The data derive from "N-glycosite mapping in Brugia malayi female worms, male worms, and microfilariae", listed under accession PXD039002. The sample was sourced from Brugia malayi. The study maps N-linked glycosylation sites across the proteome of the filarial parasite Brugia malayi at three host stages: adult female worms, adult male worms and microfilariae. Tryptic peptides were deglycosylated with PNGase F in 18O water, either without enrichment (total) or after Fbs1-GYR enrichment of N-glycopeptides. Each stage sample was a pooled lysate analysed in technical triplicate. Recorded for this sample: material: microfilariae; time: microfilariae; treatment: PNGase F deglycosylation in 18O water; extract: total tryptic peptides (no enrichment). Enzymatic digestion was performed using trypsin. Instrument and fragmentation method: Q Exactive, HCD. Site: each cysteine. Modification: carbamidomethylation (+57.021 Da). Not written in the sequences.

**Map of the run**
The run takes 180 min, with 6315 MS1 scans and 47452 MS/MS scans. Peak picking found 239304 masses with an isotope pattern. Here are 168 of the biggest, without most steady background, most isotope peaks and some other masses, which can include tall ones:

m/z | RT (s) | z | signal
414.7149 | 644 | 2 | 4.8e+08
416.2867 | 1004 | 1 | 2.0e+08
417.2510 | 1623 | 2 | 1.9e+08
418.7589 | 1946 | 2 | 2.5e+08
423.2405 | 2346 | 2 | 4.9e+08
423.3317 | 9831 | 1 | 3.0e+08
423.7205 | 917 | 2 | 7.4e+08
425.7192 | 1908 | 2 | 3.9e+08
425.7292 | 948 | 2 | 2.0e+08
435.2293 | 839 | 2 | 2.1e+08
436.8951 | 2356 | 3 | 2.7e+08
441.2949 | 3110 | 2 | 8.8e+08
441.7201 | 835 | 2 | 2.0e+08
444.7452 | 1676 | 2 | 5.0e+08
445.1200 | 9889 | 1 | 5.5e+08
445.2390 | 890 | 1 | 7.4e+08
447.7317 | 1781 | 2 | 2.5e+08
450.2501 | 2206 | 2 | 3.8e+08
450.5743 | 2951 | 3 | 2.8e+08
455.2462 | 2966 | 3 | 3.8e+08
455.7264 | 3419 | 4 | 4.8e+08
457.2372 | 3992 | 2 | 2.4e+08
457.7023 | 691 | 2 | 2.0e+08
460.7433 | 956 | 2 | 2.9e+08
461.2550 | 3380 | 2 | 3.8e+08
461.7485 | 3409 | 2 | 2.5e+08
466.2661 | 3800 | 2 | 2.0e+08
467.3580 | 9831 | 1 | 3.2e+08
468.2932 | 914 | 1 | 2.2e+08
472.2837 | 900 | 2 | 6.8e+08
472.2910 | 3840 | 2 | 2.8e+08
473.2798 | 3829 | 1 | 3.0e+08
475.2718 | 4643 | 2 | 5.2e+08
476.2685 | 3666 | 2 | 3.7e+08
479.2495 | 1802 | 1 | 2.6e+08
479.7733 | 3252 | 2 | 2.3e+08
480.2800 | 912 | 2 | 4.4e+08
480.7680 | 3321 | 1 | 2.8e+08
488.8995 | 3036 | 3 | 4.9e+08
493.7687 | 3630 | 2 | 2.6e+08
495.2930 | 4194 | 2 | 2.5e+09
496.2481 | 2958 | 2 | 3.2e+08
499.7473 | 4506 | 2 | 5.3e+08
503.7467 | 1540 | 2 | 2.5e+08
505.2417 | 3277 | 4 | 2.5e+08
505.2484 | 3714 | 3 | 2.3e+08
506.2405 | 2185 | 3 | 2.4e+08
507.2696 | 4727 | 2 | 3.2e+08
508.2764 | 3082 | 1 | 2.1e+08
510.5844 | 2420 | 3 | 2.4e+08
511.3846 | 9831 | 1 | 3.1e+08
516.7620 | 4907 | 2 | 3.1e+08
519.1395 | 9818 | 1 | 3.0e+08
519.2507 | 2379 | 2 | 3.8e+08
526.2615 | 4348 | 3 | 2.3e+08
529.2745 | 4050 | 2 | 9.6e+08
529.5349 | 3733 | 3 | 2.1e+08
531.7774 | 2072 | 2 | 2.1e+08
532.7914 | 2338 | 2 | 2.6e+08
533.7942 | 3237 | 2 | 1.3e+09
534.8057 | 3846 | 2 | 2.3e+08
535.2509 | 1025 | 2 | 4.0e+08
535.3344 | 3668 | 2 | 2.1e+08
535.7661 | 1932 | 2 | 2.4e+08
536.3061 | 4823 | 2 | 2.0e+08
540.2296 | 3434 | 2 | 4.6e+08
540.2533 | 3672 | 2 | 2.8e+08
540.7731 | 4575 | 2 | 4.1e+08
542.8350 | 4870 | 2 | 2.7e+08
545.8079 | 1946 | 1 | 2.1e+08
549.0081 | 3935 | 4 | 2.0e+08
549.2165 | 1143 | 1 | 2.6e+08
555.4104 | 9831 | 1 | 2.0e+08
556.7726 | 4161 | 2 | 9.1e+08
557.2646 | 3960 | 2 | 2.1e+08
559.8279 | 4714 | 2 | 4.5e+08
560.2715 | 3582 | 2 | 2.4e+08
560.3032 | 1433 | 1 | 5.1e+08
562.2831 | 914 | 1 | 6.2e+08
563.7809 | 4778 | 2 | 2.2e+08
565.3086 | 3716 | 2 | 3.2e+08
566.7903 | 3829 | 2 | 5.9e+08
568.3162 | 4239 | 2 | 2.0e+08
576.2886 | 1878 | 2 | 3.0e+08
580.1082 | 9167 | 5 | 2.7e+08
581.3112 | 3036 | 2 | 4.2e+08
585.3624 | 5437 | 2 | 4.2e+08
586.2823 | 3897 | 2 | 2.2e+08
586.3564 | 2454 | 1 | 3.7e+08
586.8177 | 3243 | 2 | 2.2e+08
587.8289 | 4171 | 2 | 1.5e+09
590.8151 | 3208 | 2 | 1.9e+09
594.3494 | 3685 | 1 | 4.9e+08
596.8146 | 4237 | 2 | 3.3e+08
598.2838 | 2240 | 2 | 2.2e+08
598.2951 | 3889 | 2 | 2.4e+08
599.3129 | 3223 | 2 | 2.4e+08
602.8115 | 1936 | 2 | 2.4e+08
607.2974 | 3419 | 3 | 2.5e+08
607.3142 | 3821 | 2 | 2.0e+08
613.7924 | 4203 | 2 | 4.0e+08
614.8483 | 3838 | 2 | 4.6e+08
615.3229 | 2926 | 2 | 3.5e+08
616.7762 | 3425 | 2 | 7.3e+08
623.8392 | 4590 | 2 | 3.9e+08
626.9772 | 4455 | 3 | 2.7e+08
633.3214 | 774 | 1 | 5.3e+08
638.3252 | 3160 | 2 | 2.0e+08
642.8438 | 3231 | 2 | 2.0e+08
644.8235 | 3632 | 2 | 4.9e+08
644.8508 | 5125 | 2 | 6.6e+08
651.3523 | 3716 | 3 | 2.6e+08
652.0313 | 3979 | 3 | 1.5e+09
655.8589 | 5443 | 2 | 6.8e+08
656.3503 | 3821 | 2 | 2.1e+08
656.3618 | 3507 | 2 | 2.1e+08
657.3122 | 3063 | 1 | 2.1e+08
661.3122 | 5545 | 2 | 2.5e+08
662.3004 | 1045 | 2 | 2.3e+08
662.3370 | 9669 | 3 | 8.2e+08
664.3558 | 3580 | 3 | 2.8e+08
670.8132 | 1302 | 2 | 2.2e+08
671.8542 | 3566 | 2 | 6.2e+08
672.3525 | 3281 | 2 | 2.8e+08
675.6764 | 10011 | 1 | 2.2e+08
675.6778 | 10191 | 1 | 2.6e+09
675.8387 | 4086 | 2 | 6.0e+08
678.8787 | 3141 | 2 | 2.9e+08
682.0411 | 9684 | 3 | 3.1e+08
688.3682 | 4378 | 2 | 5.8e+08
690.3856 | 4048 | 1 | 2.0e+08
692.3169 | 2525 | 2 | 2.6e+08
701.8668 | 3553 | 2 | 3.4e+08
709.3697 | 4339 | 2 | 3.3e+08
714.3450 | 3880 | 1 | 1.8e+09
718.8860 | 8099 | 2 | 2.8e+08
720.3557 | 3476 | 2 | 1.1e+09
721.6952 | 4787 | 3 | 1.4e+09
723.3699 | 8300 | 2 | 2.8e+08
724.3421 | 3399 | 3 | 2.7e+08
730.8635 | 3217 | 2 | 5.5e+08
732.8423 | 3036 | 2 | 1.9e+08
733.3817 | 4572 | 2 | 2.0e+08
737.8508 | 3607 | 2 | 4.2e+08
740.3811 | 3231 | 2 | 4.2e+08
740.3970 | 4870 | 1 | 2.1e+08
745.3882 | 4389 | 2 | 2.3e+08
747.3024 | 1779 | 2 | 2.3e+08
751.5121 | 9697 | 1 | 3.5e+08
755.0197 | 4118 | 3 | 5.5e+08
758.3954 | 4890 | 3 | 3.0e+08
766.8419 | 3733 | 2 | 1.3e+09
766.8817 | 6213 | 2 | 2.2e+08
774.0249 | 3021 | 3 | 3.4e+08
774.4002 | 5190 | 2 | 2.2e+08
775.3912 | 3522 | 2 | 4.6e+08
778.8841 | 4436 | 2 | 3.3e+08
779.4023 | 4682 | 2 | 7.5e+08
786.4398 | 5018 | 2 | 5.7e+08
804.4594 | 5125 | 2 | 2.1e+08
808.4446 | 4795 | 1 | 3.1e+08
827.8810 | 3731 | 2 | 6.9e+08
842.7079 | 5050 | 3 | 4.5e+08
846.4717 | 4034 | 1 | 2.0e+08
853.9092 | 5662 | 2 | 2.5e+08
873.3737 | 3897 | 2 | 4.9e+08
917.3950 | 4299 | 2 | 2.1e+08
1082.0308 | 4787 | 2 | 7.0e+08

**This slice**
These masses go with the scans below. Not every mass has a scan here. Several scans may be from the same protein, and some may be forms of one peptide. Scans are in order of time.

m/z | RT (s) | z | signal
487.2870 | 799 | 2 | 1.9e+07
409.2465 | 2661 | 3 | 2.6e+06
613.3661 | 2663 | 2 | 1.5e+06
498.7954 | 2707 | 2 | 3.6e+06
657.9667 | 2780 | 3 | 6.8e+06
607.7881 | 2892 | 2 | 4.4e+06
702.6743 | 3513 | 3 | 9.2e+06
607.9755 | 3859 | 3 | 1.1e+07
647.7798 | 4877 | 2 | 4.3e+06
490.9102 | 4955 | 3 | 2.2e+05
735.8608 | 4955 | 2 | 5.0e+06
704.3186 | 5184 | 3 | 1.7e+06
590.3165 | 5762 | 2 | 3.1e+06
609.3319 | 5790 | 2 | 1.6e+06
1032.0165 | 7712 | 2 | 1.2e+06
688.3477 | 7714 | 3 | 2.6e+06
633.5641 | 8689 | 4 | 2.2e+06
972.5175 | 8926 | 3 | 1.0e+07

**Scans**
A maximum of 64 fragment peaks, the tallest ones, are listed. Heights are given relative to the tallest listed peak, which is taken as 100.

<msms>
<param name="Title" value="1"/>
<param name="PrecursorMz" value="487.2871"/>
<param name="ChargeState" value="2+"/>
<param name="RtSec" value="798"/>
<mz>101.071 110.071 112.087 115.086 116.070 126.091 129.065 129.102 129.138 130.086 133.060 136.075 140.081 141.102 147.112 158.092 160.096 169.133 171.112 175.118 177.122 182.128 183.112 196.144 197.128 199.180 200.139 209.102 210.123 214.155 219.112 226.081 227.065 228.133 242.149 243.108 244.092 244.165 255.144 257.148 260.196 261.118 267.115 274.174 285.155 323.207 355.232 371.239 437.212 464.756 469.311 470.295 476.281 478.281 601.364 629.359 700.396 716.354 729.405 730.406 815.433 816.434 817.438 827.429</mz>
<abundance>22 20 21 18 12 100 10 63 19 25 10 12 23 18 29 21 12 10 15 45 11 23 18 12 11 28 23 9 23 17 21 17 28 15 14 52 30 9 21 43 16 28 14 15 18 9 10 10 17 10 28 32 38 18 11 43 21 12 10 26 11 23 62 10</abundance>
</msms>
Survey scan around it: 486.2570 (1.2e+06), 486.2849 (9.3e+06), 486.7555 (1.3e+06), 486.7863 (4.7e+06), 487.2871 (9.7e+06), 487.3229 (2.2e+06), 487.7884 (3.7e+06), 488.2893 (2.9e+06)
Explained peaks: no assignments
Suggested sequence: no reliable match

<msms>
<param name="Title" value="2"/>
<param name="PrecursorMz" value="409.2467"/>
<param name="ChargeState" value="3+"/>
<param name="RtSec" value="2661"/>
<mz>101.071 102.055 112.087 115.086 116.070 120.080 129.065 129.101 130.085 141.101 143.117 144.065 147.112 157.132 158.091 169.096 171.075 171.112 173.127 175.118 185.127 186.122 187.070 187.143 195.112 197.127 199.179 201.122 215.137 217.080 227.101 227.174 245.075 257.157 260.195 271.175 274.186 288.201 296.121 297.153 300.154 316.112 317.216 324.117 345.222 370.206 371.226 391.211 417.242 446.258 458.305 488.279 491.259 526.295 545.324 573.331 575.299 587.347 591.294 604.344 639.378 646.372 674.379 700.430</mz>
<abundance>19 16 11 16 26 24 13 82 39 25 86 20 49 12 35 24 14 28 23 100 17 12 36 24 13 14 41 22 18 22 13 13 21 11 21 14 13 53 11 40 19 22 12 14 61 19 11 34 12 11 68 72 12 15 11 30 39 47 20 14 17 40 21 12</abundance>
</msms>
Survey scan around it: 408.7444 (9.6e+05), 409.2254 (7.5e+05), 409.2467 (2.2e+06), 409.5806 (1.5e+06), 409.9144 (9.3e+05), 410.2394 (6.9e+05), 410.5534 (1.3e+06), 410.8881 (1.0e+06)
Explained peaks: 101.071 immonium Q, 102.055 immonium E, 112.087 immonium R-NH3, 158.091 y1-NH3, 175.118 y1, 271.175 y2-NH3, 288.201 y2, 297.153 int. PAQ, 300.154 int. VAE, 417.242 y3, 488.279 y4, 526.295 b5, 587.347 y5, 639.378 b6, 700.430 y6
Suggested sequence: TKPAQIVAEIR (0.99)

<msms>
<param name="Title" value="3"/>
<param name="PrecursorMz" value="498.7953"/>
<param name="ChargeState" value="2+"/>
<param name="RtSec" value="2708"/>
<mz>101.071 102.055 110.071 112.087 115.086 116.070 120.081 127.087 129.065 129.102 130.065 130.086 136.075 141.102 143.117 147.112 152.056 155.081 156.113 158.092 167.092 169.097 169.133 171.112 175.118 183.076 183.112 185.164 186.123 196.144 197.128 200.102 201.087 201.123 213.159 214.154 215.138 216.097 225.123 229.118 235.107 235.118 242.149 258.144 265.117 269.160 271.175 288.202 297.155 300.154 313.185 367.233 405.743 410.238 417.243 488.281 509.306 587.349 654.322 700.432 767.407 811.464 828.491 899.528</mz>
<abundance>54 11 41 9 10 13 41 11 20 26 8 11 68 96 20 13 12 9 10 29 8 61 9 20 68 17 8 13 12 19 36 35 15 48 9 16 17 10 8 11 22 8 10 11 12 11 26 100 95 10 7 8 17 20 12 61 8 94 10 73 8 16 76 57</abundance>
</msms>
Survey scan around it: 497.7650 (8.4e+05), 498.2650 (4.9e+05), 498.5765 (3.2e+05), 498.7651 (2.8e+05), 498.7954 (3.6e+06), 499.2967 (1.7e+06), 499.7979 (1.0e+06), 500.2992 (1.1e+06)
Relative to scan 2, the neutral mass is about 229.14 Da lighter. The peaks in common include that scan's y1, y2, y3, y4, y5 and y6. Moved by the same mass: scan 2's b5 to 297.155 (b3 here), b6 to 410.238 (b4 here).
Explained peaks: 101.071 immonium Q, 102.055 immonium E, 112.087 immonium R-NH3, 141.102 a2, 143.117 int. VA-CO, 158.092 y1-NH3, 169.097 b2, 171.112 int. VA, 175.118 y1, 183.076 int. AE-H2O, 185.164 int. IV-CO, 200.102 int. AQ, 201.087 int. AE, 213.159 int. IV, 214.154 int. QI-CO, 242.149 int. QI, 269.160 a3, 271.175 y2-NH3, 288.202 y2, 297.155 b3, 300.154 int. VAE, 313.185 int. AQI, 405.743 y7-H2O++, 410.238 b4, 417.243 y3, 488.281 y4, 509.306 b5, 587.349 y5, 700.432 y6, 811.464 y7-NH3, 828.491 y7, 899.528 y8
Suggested sequence: PAQIVAEIR (0.99)

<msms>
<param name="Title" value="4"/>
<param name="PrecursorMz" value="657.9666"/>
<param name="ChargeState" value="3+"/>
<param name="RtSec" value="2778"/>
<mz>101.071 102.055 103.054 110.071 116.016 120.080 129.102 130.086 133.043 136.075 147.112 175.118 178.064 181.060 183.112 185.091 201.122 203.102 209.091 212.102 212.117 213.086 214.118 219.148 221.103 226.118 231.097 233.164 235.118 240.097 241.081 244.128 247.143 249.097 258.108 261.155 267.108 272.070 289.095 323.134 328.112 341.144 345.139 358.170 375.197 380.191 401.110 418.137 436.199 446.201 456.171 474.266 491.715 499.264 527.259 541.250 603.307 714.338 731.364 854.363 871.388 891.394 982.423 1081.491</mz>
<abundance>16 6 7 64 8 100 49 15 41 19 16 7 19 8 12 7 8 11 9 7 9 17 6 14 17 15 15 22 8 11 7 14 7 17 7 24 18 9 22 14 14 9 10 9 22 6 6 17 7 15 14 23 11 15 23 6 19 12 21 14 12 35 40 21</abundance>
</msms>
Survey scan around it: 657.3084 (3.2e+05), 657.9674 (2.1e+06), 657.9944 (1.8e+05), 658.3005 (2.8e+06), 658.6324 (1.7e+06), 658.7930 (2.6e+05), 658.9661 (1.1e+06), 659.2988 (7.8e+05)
Explained peaks: 101.071 immonium Q, 102.055 immonium E, 110.071 immonium H, 120.080 immonium F, 129.102 y1-H2O, 130.086 y1-NH3, 133.043 immonium C(cam), 147.112 y1, 185.091 int. PD-CO, 213.086 int. PD, 214.118 int. VN, 233.164 a2, 235.118 int. HP, 240.097 int. QE-H2O, 244.128 y2-NH3, 249.097 int. EH-H2O, 258.108 int. QE, 261.155 b2, 267.108 int. EH, 289.095 int. CQ, 328.112 int. PDD, 358.170 y3-NH3, 375.197 y3, 380.191 int. LEH, 418.137 int. CQE, 446.201 y7++, 456.171 int. PDDQ, 474.266 y4, 491.715 b8++, 499.264 a4, 527.259 b4, 541.250 b9++, 603.307 y5, 714.338 y6-NH3, 731.364 y6, 854.363 b7, 891.394 y7, 982.423 b8, 1081.491 b9
Suggested sequence: FLEHPDDQVCQEVNNK (0.99)

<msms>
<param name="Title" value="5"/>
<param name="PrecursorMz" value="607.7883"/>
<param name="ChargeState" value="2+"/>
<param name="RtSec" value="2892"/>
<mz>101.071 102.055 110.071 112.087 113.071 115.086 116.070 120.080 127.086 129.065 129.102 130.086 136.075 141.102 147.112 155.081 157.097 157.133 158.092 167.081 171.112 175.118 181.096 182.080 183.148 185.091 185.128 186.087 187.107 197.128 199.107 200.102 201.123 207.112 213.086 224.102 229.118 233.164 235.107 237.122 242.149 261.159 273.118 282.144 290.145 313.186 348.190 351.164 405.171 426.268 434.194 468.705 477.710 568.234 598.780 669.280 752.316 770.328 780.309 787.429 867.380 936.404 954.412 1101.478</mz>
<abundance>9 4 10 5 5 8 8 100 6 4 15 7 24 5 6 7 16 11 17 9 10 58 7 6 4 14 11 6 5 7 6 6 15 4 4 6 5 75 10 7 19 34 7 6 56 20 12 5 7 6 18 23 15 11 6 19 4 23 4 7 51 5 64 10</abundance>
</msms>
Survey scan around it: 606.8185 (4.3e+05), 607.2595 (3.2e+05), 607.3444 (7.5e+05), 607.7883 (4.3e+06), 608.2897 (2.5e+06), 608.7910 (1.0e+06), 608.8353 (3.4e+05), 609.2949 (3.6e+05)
Explained peaks: 112.087 immonium R-NH3, 120.080 immonium F, 136.075 immonium Y, 157.097 int. SP-CO, 158.092 y1-NH3, 167.081 int. SP-H2O, 171.112 int. PT-CO, 175.118 y1, 181.096 int. PT-H2O, 185.091 int. SP, 199.107 int. PT, 207.112 int. FS-CO, 233.164 a2, 235.107 int. FS, 261.159 b2, 273.118 y2-NH3, 290.145 y2, 348.190 b3, 405.171 y3, 434.194 y7++, 468.705 y8-H2O++, 477.710 y8++, 568.234 y4, 598.780 precursor-H2O++, 669.280 y5, 752.316 y6-H2O, 770.328 y6, 867.380 y7, 936.404 y8-H2O, 954.412 y8, 1101.478 y9
Suggested sequence: IFSPTTYDDR (0.99)

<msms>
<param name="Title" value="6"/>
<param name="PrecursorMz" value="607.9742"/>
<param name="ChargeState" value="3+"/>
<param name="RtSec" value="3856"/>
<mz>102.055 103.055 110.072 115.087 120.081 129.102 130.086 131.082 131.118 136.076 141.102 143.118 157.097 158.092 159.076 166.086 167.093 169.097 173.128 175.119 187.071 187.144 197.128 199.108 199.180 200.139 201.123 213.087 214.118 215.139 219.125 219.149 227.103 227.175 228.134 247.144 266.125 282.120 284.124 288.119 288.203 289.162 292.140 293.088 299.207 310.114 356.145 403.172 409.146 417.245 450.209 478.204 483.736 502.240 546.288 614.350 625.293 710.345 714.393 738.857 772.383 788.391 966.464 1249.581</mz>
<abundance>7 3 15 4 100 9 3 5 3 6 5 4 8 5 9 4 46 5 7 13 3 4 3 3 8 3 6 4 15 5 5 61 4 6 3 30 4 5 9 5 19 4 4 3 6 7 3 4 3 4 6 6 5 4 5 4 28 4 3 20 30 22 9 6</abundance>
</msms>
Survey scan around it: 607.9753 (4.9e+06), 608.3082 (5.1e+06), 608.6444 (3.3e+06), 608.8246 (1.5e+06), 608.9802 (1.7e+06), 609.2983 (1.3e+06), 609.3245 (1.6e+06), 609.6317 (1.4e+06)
Explained peaks: no assignments
Suggested sequence: none found

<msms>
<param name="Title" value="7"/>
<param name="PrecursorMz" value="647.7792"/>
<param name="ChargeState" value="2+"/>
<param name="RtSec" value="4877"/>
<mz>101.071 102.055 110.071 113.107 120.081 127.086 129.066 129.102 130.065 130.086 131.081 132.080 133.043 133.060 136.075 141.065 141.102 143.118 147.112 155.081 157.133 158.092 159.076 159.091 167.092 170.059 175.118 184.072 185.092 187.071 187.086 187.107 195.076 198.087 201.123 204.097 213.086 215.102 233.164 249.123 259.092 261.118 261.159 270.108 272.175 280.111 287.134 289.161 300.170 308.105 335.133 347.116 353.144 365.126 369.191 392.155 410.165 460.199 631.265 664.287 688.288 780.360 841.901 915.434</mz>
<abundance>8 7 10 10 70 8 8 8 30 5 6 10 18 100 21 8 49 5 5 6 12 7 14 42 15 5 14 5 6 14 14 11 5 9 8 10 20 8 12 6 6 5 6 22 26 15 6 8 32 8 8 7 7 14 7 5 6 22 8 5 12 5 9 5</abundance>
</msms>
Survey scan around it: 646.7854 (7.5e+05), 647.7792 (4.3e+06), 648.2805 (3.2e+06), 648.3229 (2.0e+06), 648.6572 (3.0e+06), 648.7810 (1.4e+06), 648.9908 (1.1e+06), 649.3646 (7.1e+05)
Explained peaks: 120.081 immonium F, 133.043 immonium C(cam), 133.060 y1, 159.091 immonium W, 187.071 y2-NH3, 204.097 y2, 261.118 y3, 270.108 int. GPD, 272.175 a2, 287.134 int. GTGA, 300.170 b2, 365.126 int. CFG, 460.199 b3, 631.265 y7, 664.287 b5, 688.288 y8
Suggested sequence: IWCFGPDGTGAN (0.99)

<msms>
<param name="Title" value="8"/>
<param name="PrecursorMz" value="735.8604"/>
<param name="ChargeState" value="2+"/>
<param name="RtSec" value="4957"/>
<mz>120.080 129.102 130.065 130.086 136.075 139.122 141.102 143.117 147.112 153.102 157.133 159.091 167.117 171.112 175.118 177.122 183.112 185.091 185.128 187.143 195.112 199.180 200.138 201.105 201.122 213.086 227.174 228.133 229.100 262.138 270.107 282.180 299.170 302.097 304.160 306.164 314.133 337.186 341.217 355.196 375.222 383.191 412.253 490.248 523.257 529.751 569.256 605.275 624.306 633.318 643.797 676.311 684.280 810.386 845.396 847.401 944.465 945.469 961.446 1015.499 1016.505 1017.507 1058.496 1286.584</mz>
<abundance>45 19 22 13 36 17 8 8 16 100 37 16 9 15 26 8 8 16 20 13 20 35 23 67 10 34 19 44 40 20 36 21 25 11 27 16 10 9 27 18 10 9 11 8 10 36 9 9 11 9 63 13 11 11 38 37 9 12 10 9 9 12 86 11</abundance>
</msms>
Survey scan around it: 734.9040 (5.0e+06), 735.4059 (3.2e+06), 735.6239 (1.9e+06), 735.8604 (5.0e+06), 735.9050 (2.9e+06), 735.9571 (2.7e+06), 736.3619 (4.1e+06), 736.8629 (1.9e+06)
Explained peaks: 129.102 y1-H2O, 130.086 y1-NH3, 147.112 y1, 157.133 a2, 167.117 b2-H2O, 185.128 b2, 262.138 y2, 270.107 int. PDG, 282.180 b3, 302.097 int. ADD, 375.222 y3, 383.191 int. PDGL, 490.248 y4, 529.751 y10++, 569.256 int. PDGLAD, 605.275 y5, 643.797 y12++, 676.311 y6, 961.446 y9, 1058.496 y10, 1286.584 y12
Suggested sequence: ALPMPDGLADDIDK (0.99)

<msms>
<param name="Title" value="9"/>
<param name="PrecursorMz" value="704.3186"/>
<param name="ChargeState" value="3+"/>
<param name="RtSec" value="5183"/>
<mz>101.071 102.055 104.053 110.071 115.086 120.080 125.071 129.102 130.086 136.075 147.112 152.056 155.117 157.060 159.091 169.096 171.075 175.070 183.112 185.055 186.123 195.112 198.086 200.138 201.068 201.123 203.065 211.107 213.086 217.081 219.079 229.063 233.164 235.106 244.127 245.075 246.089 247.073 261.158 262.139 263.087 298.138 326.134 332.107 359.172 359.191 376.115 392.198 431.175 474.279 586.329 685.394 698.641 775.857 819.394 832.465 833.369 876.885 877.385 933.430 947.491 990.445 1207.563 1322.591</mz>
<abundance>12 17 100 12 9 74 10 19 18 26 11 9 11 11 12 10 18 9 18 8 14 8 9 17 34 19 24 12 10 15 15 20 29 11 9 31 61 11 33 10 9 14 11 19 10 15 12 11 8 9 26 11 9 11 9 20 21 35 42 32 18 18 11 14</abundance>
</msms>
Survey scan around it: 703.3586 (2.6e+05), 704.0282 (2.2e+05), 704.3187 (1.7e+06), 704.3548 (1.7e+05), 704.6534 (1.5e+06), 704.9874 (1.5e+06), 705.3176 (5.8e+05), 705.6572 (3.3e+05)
Explained peaks: 102.055 immonium E, 104.053 immonium M, 120.080 immonium F, 129.102 y1-H2O, 130.086 y1-NH3, 147.112 y1, 175.070 int. SD-CO, 183.112 int. LS-H2O, 185.055 int. SD-H2O, 201.123 int. LS, 203.065 int. SD, 213.086 int. PD, 217.081 int. DE-CO, 219.079 int. DM-CO, 229.063 b2-NH3, 244.127 y2-H2O, 245.075 int. DE, 246.089 b2, 247.073 int. DM, 262.139 y2, 332.107 int. SDE, 359.172 b3, 359.191 y3, 376.115 int. DME, 431.175 int. SDEV, 474.279 int. FVAR, 586.329 y5, 685.394 y6, 698.641 precursor-NH3+++, 775.857 y13++, 832.465 y7, 833.369 y14++, 876.885 b15++, 877.385 b15++ isotope, 933.430 y16++, 947.491 y8, 990.445 y17++, 1207.563 y10, 1322.591 y11
Suggested sequence: MNLSDEVDMEDFVARPDK (0.99)

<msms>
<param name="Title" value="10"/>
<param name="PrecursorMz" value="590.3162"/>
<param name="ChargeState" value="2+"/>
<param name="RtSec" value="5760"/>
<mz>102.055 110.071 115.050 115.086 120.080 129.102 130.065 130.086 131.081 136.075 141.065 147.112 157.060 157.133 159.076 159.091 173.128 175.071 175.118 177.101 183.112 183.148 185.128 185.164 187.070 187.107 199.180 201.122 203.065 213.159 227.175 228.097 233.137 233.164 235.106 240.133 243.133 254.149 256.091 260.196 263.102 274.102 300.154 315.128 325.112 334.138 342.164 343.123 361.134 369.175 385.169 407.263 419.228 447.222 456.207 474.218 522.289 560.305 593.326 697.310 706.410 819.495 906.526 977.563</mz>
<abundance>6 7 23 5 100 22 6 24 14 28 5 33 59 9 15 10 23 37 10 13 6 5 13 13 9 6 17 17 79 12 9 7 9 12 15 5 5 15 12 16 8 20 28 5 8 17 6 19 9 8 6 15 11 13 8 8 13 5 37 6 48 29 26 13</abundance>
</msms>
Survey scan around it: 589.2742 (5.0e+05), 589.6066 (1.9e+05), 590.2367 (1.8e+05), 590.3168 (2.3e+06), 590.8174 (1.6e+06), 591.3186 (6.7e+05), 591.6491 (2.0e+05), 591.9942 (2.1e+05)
Explained peaks: 120.080 immonium F, 129.102 y1-H2O, 130.086 y1-NH3, 131.081 int. AS-CO, 141.065 int. AS-H2O, 147.112 y1, 157.133 int. IA-CO, 159.076 int. AS, 173.128 int. SL-CO, 175.071 a2, 183.112 int. SL-H2O, 185.128 int. IA, 187.070 int. DA, 199.180 int. LI-CO, 201.122 int. SL, 203.065 b2, 227.175 int. LI, 235.106 int. DF-CO, 256.091 b3-H2O, 260.196 y2, 263.102 int. DF, 274.102 b3, 300.154 int. IAD, 334.138 int. ADF, 343.123 b4-H2O, 361.134 b4, 407.263 y3, 447.222 int. IADF, 456.207 b5-H2O, 474.218 b5, 522.289 y4, 593.326 y5, 706.410 y6, 819.495 y7, 906.526 y8, 977.563 y9
Suggested sequence: SDASLIADFIK (0.99)

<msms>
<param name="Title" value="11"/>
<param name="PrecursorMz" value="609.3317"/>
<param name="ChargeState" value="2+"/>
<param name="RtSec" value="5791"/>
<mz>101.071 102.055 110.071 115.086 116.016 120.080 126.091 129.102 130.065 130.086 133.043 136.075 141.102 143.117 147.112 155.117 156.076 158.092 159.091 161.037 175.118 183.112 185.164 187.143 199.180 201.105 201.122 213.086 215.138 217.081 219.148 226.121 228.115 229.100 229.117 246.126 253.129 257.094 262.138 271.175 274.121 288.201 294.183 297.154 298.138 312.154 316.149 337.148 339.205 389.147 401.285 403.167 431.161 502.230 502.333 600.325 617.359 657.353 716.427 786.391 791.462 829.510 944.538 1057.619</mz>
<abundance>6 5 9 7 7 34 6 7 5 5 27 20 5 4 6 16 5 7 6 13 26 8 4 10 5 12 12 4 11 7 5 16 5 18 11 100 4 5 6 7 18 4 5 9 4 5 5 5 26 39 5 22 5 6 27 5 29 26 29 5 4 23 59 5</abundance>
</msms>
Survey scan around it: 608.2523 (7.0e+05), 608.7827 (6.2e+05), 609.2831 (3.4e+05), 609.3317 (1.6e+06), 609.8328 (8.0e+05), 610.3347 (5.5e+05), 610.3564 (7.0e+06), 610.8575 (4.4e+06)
Explained peaks: 133.043 a1, 158.092 y1-NH3, 175.118 y1, 187.143 int. TL-CO, 201.122 int. LD-CO, 215.138 int. TL, 217.081 int. DT, 229.117 int. LD, 246.126 a2, 271.175 y2-NH3, 274.121 b2, 288.201 y2, 298.138 int. VDT-H2O, 316.149 int. VDT, 389.147 b3, 401.285 y3, 502.230 b4, 502.333 y4, 600.325 precursor-H2O++, 617.359 y5, 716.427 y6, 829.510 y7, 944.538 y8, 1057.619 y9
Suggested sequence: CLDLVDTLIR (0.99)

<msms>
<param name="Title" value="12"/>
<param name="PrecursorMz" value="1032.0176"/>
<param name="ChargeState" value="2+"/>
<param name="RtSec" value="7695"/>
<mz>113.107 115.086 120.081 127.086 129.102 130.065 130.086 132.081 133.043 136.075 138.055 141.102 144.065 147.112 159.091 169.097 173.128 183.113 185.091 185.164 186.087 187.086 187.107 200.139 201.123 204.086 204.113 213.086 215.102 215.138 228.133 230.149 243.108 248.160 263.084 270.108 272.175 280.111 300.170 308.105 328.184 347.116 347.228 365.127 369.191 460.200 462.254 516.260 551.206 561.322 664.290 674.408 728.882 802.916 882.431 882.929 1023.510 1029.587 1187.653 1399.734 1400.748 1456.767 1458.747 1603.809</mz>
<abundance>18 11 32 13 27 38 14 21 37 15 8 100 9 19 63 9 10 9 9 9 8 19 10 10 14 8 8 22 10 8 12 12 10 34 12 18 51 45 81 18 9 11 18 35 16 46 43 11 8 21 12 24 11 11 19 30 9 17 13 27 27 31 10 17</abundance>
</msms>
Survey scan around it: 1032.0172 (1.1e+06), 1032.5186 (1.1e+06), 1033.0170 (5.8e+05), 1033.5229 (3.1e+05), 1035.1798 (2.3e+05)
Against scan 7, the neutral mass is about 768.48 Da heavier. Shared peaks include scan 7's b2, b3 and b5. Shifted by that mass: that scan's y3 to 1029.587 (y10 here), y7 to 1399.734 (y14 here), y8 to 1456.767 (y15 here).
Explained peaks: 120.081 immonium F, 129.102 y1-H2O, 130.086 y1-NH3, 133.043 immonium C(cam), 147.112 y1, 159.091 immonium W, 173.128 int. VT-CO, 183.113 int. VT-H2O, 185.091 int. PD-CO, 186.087 int. AN, 187.107 int. VD-CO, 200.139 int. NI-CO, 201.123 int. VT, 213.086 int. PD, 215.102 int. VD, 228.133 int. NI, 230.149 y2-H2O, 243.108 int. GAN, 248.160 y2, 270.108 int. GPD, 272.175 a2, 280.111 int. CF-CO, 300.170 b2, 308.105 int. CF, 328.184 int. LVD, 347.116 int. WC, 347.228 y3, 365.127 int. CFG, 460.200 b3, 462.254 y4, 551.206 int. WCFG, 561.322 y5, 664.290 b5, 674.408 y6, 728.882 y15++, 882.431 y17++, 882.929 y17++ isotope, 1029.587 y10, 1187.653 y12, 1399.734 y14, 1400.748 y14 isotope, 1456.767 y15
Suggested sequence: IWCFGPDGTGANILVDVTK (0.99)

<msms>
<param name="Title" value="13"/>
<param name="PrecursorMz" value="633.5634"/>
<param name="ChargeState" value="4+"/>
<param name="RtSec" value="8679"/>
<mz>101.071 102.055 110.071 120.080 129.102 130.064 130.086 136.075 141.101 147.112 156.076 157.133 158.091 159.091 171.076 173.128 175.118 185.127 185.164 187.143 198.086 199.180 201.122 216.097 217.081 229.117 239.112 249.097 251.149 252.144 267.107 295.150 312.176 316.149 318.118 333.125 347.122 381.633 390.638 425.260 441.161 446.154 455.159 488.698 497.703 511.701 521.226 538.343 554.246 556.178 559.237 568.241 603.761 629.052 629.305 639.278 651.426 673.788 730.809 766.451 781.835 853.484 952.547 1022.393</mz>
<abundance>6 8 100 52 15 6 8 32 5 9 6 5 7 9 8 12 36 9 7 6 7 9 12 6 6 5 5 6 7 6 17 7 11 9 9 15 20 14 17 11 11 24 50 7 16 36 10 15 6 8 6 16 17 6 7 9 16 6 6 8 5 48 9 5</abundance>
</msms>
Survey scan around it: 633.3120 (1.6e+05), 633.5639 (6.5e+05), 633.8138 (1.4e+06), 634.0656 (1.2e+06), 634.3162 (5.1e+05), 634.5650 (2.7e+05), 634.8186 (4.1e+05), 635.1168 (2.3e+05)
Explained peaks: 102.055 immonium E, 110.071 immonium H, 157.133 int. LA-CO, 158.091 y1-NH3, 173.128 int. TV-CO, 175.118 y1, 185.127 int. LA, 198.086 int. NT-H2O, 201.122 int. TV, 216.097 int. NT, 217.081 int. SE, 229.117 int. DL, 239.112 a2, 249.097 b2-H2O, 251.149 int. IH, 267.107 b2, 295.150 y2-NH3, 312.176 y2, 316.149 int. SDL, 347.122 b5++, 381.633 b6-H2O++, 390.638 b6++, 425.260 y3, 446.154 b7-H2O++, 455.159 b7++, 511.701 b8++, 538.343 y4, 556.178 b4, 559.237 b9-H2O++, 568.241 b9++, 603.761 b10++, 629.052 precursor-H2O++++, 629.305 precursor-NH3++++, 639.278 b11++, 651.426 y5, 673.788 b12-H2O++, 730.809 b13-H2O++, 766.451 y6, 853.484 y7, 952.547 y8, 1022.393 b8
Suggested sequence: HECEHSEILAASNTVSDLLIHR (0.99)

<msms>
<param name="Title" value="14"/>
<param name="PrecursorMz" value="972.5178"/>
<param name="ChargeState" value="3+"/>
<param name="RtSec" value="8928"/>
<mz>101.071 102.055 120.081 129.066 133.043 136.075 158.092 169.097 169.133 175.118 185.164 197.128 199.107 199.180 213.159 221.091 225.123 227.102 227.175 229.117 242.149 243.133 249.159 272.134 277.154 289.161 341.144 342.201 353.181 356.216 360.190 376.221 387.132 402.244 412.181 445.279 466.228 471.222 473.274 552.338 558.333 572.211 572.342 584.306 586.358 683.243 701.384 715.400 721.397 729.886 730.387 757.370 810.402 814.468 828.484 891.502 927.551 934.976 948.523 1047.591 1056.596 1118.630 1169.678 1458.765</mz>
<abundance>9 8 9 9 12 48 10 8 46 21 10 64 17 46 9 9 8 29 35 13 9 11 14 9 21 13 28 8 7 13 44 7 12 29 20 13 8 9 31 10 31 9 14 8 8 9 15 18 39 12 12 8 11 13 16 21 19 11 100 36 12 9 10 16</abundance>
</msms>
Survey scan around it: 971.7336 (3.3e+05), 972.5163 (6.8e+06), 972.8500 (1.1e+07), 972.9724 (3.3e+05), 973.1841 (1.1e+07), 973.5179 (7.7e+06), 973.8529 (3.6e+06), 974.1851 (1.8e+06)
Explained peaks: 101.071 immonium Q, 102.055 immonium E, 133.043 immonium C(cam), 136.075 immonium Y, 158.092 y1-NH3, 169.133 int. PV-CO, 175.118 y1, 185.164 int. LV-CO, 197.128 int. PV, 199.107 int. EP-CO, 199.180 a2, 213.159 int. LV, 221.091 int. YG, 225.123 int. LE-H2O, 227.102 int. EP, 227.175 b2, 229.117 int. VE, 242.149 int. IQ, 243.133 int. LE, 249.159 int. YL-CO, 272.134 y2-NH3, 277.154 int. YL, 289.161 y2, 341.144 int. PEN, 342.201 int. LVE, 356.216 b3, 360.190 int. PVY, 376.221 int. VYL, 387.132 int. CPE, 402.244 y3, 412.181 int. PENA, 473.274 int. PVYL, 552.338 b5, 558.333 y5, 572.342 int. PVYLV, 701.384 int. PVYLVE, 715.400 b6, 721.397 y6, 729.886 y14++, 730.387 y14++ isotope, 828.484 b7, 891.502 y8, 927.551 b8, 948.523 y9, 1047.591 y10, 1056.596 b9, 1118.630 y11, 1169.678 b10, 1458.765 y14
Suggested sequence: LLEPVYLVEIQCPENAVGGIYGVLNR (0.99)

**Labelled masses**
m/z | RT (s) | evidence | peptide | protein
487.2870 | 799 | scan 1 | unlabelled | -
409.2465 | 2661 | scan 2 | TKPAQIVAEIR | bma-eef-2
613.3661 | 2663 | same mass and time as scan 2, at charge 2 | TKPAQIVAEIR | bma-eef-2
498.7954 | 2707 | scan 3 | PAQIVAEIR | bma-eef-2
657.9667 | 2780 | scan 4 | FLEHPDDQVCQEVNNK | Bm4373, isoform d (A0A1P6C0Z0)
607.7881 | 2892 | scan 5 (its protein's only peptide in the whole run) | IFSPTTYDDR | bma-inx-3 (rests on one peptide)
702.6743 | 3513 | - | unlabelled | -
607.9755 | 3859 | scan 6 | unlabelled | -
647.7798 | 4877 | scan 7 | IWCFGPDGTGAN | bma-eef-2
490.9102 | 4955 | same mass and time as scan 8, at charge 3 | ALPMPDGLADDIDK | bma-eef-2
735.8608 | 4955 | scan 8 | ALPMPDGLADDIDK | bma-eef-2
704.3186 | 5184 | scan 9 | MNLSDEVDMEDFVARPDK | Bma-rpt-3
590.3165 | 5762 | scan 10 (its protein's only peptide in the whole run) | SDASLIADFIK | Bm2101 (A0A0H5SBL6) (rests on one peptide)
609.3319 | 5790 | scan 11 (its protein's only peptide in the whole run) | CLDLVDTLIR | Bma-let-711 (rests on one peptide)
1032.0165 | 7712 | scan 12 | IWCFGPDGTGANILVDVTK | bma-eef-2
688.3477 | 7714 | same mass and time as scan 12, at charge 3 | IWCFGPDGTGANILVDVTK | bma-eef-2
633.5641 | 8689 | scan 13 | HECEHSEILAASNTVSDLLIHR | Bm4373, isoform d (A0A1P6C0Z0)
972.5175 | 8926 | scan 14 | LLEPVYLVEIQCPENAVGGIYGVLNR | bma-eef-2

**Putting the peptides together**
- Scans 2, 3, 7, 8, 12 and 14: 6 peptides of BMA-EEF-2 (bma-eef-2, A0A0H5S693). These scans cover residues 600-613, 643-661, 734-759 and 823-833 of its 852 residues.
- Scans 4 and 13: 2 peptides of Bm4373, isoform d (Bm4373, A0A1P6C0Z0). These scans cover residues 74-95 and 147-162 of its 285 residues.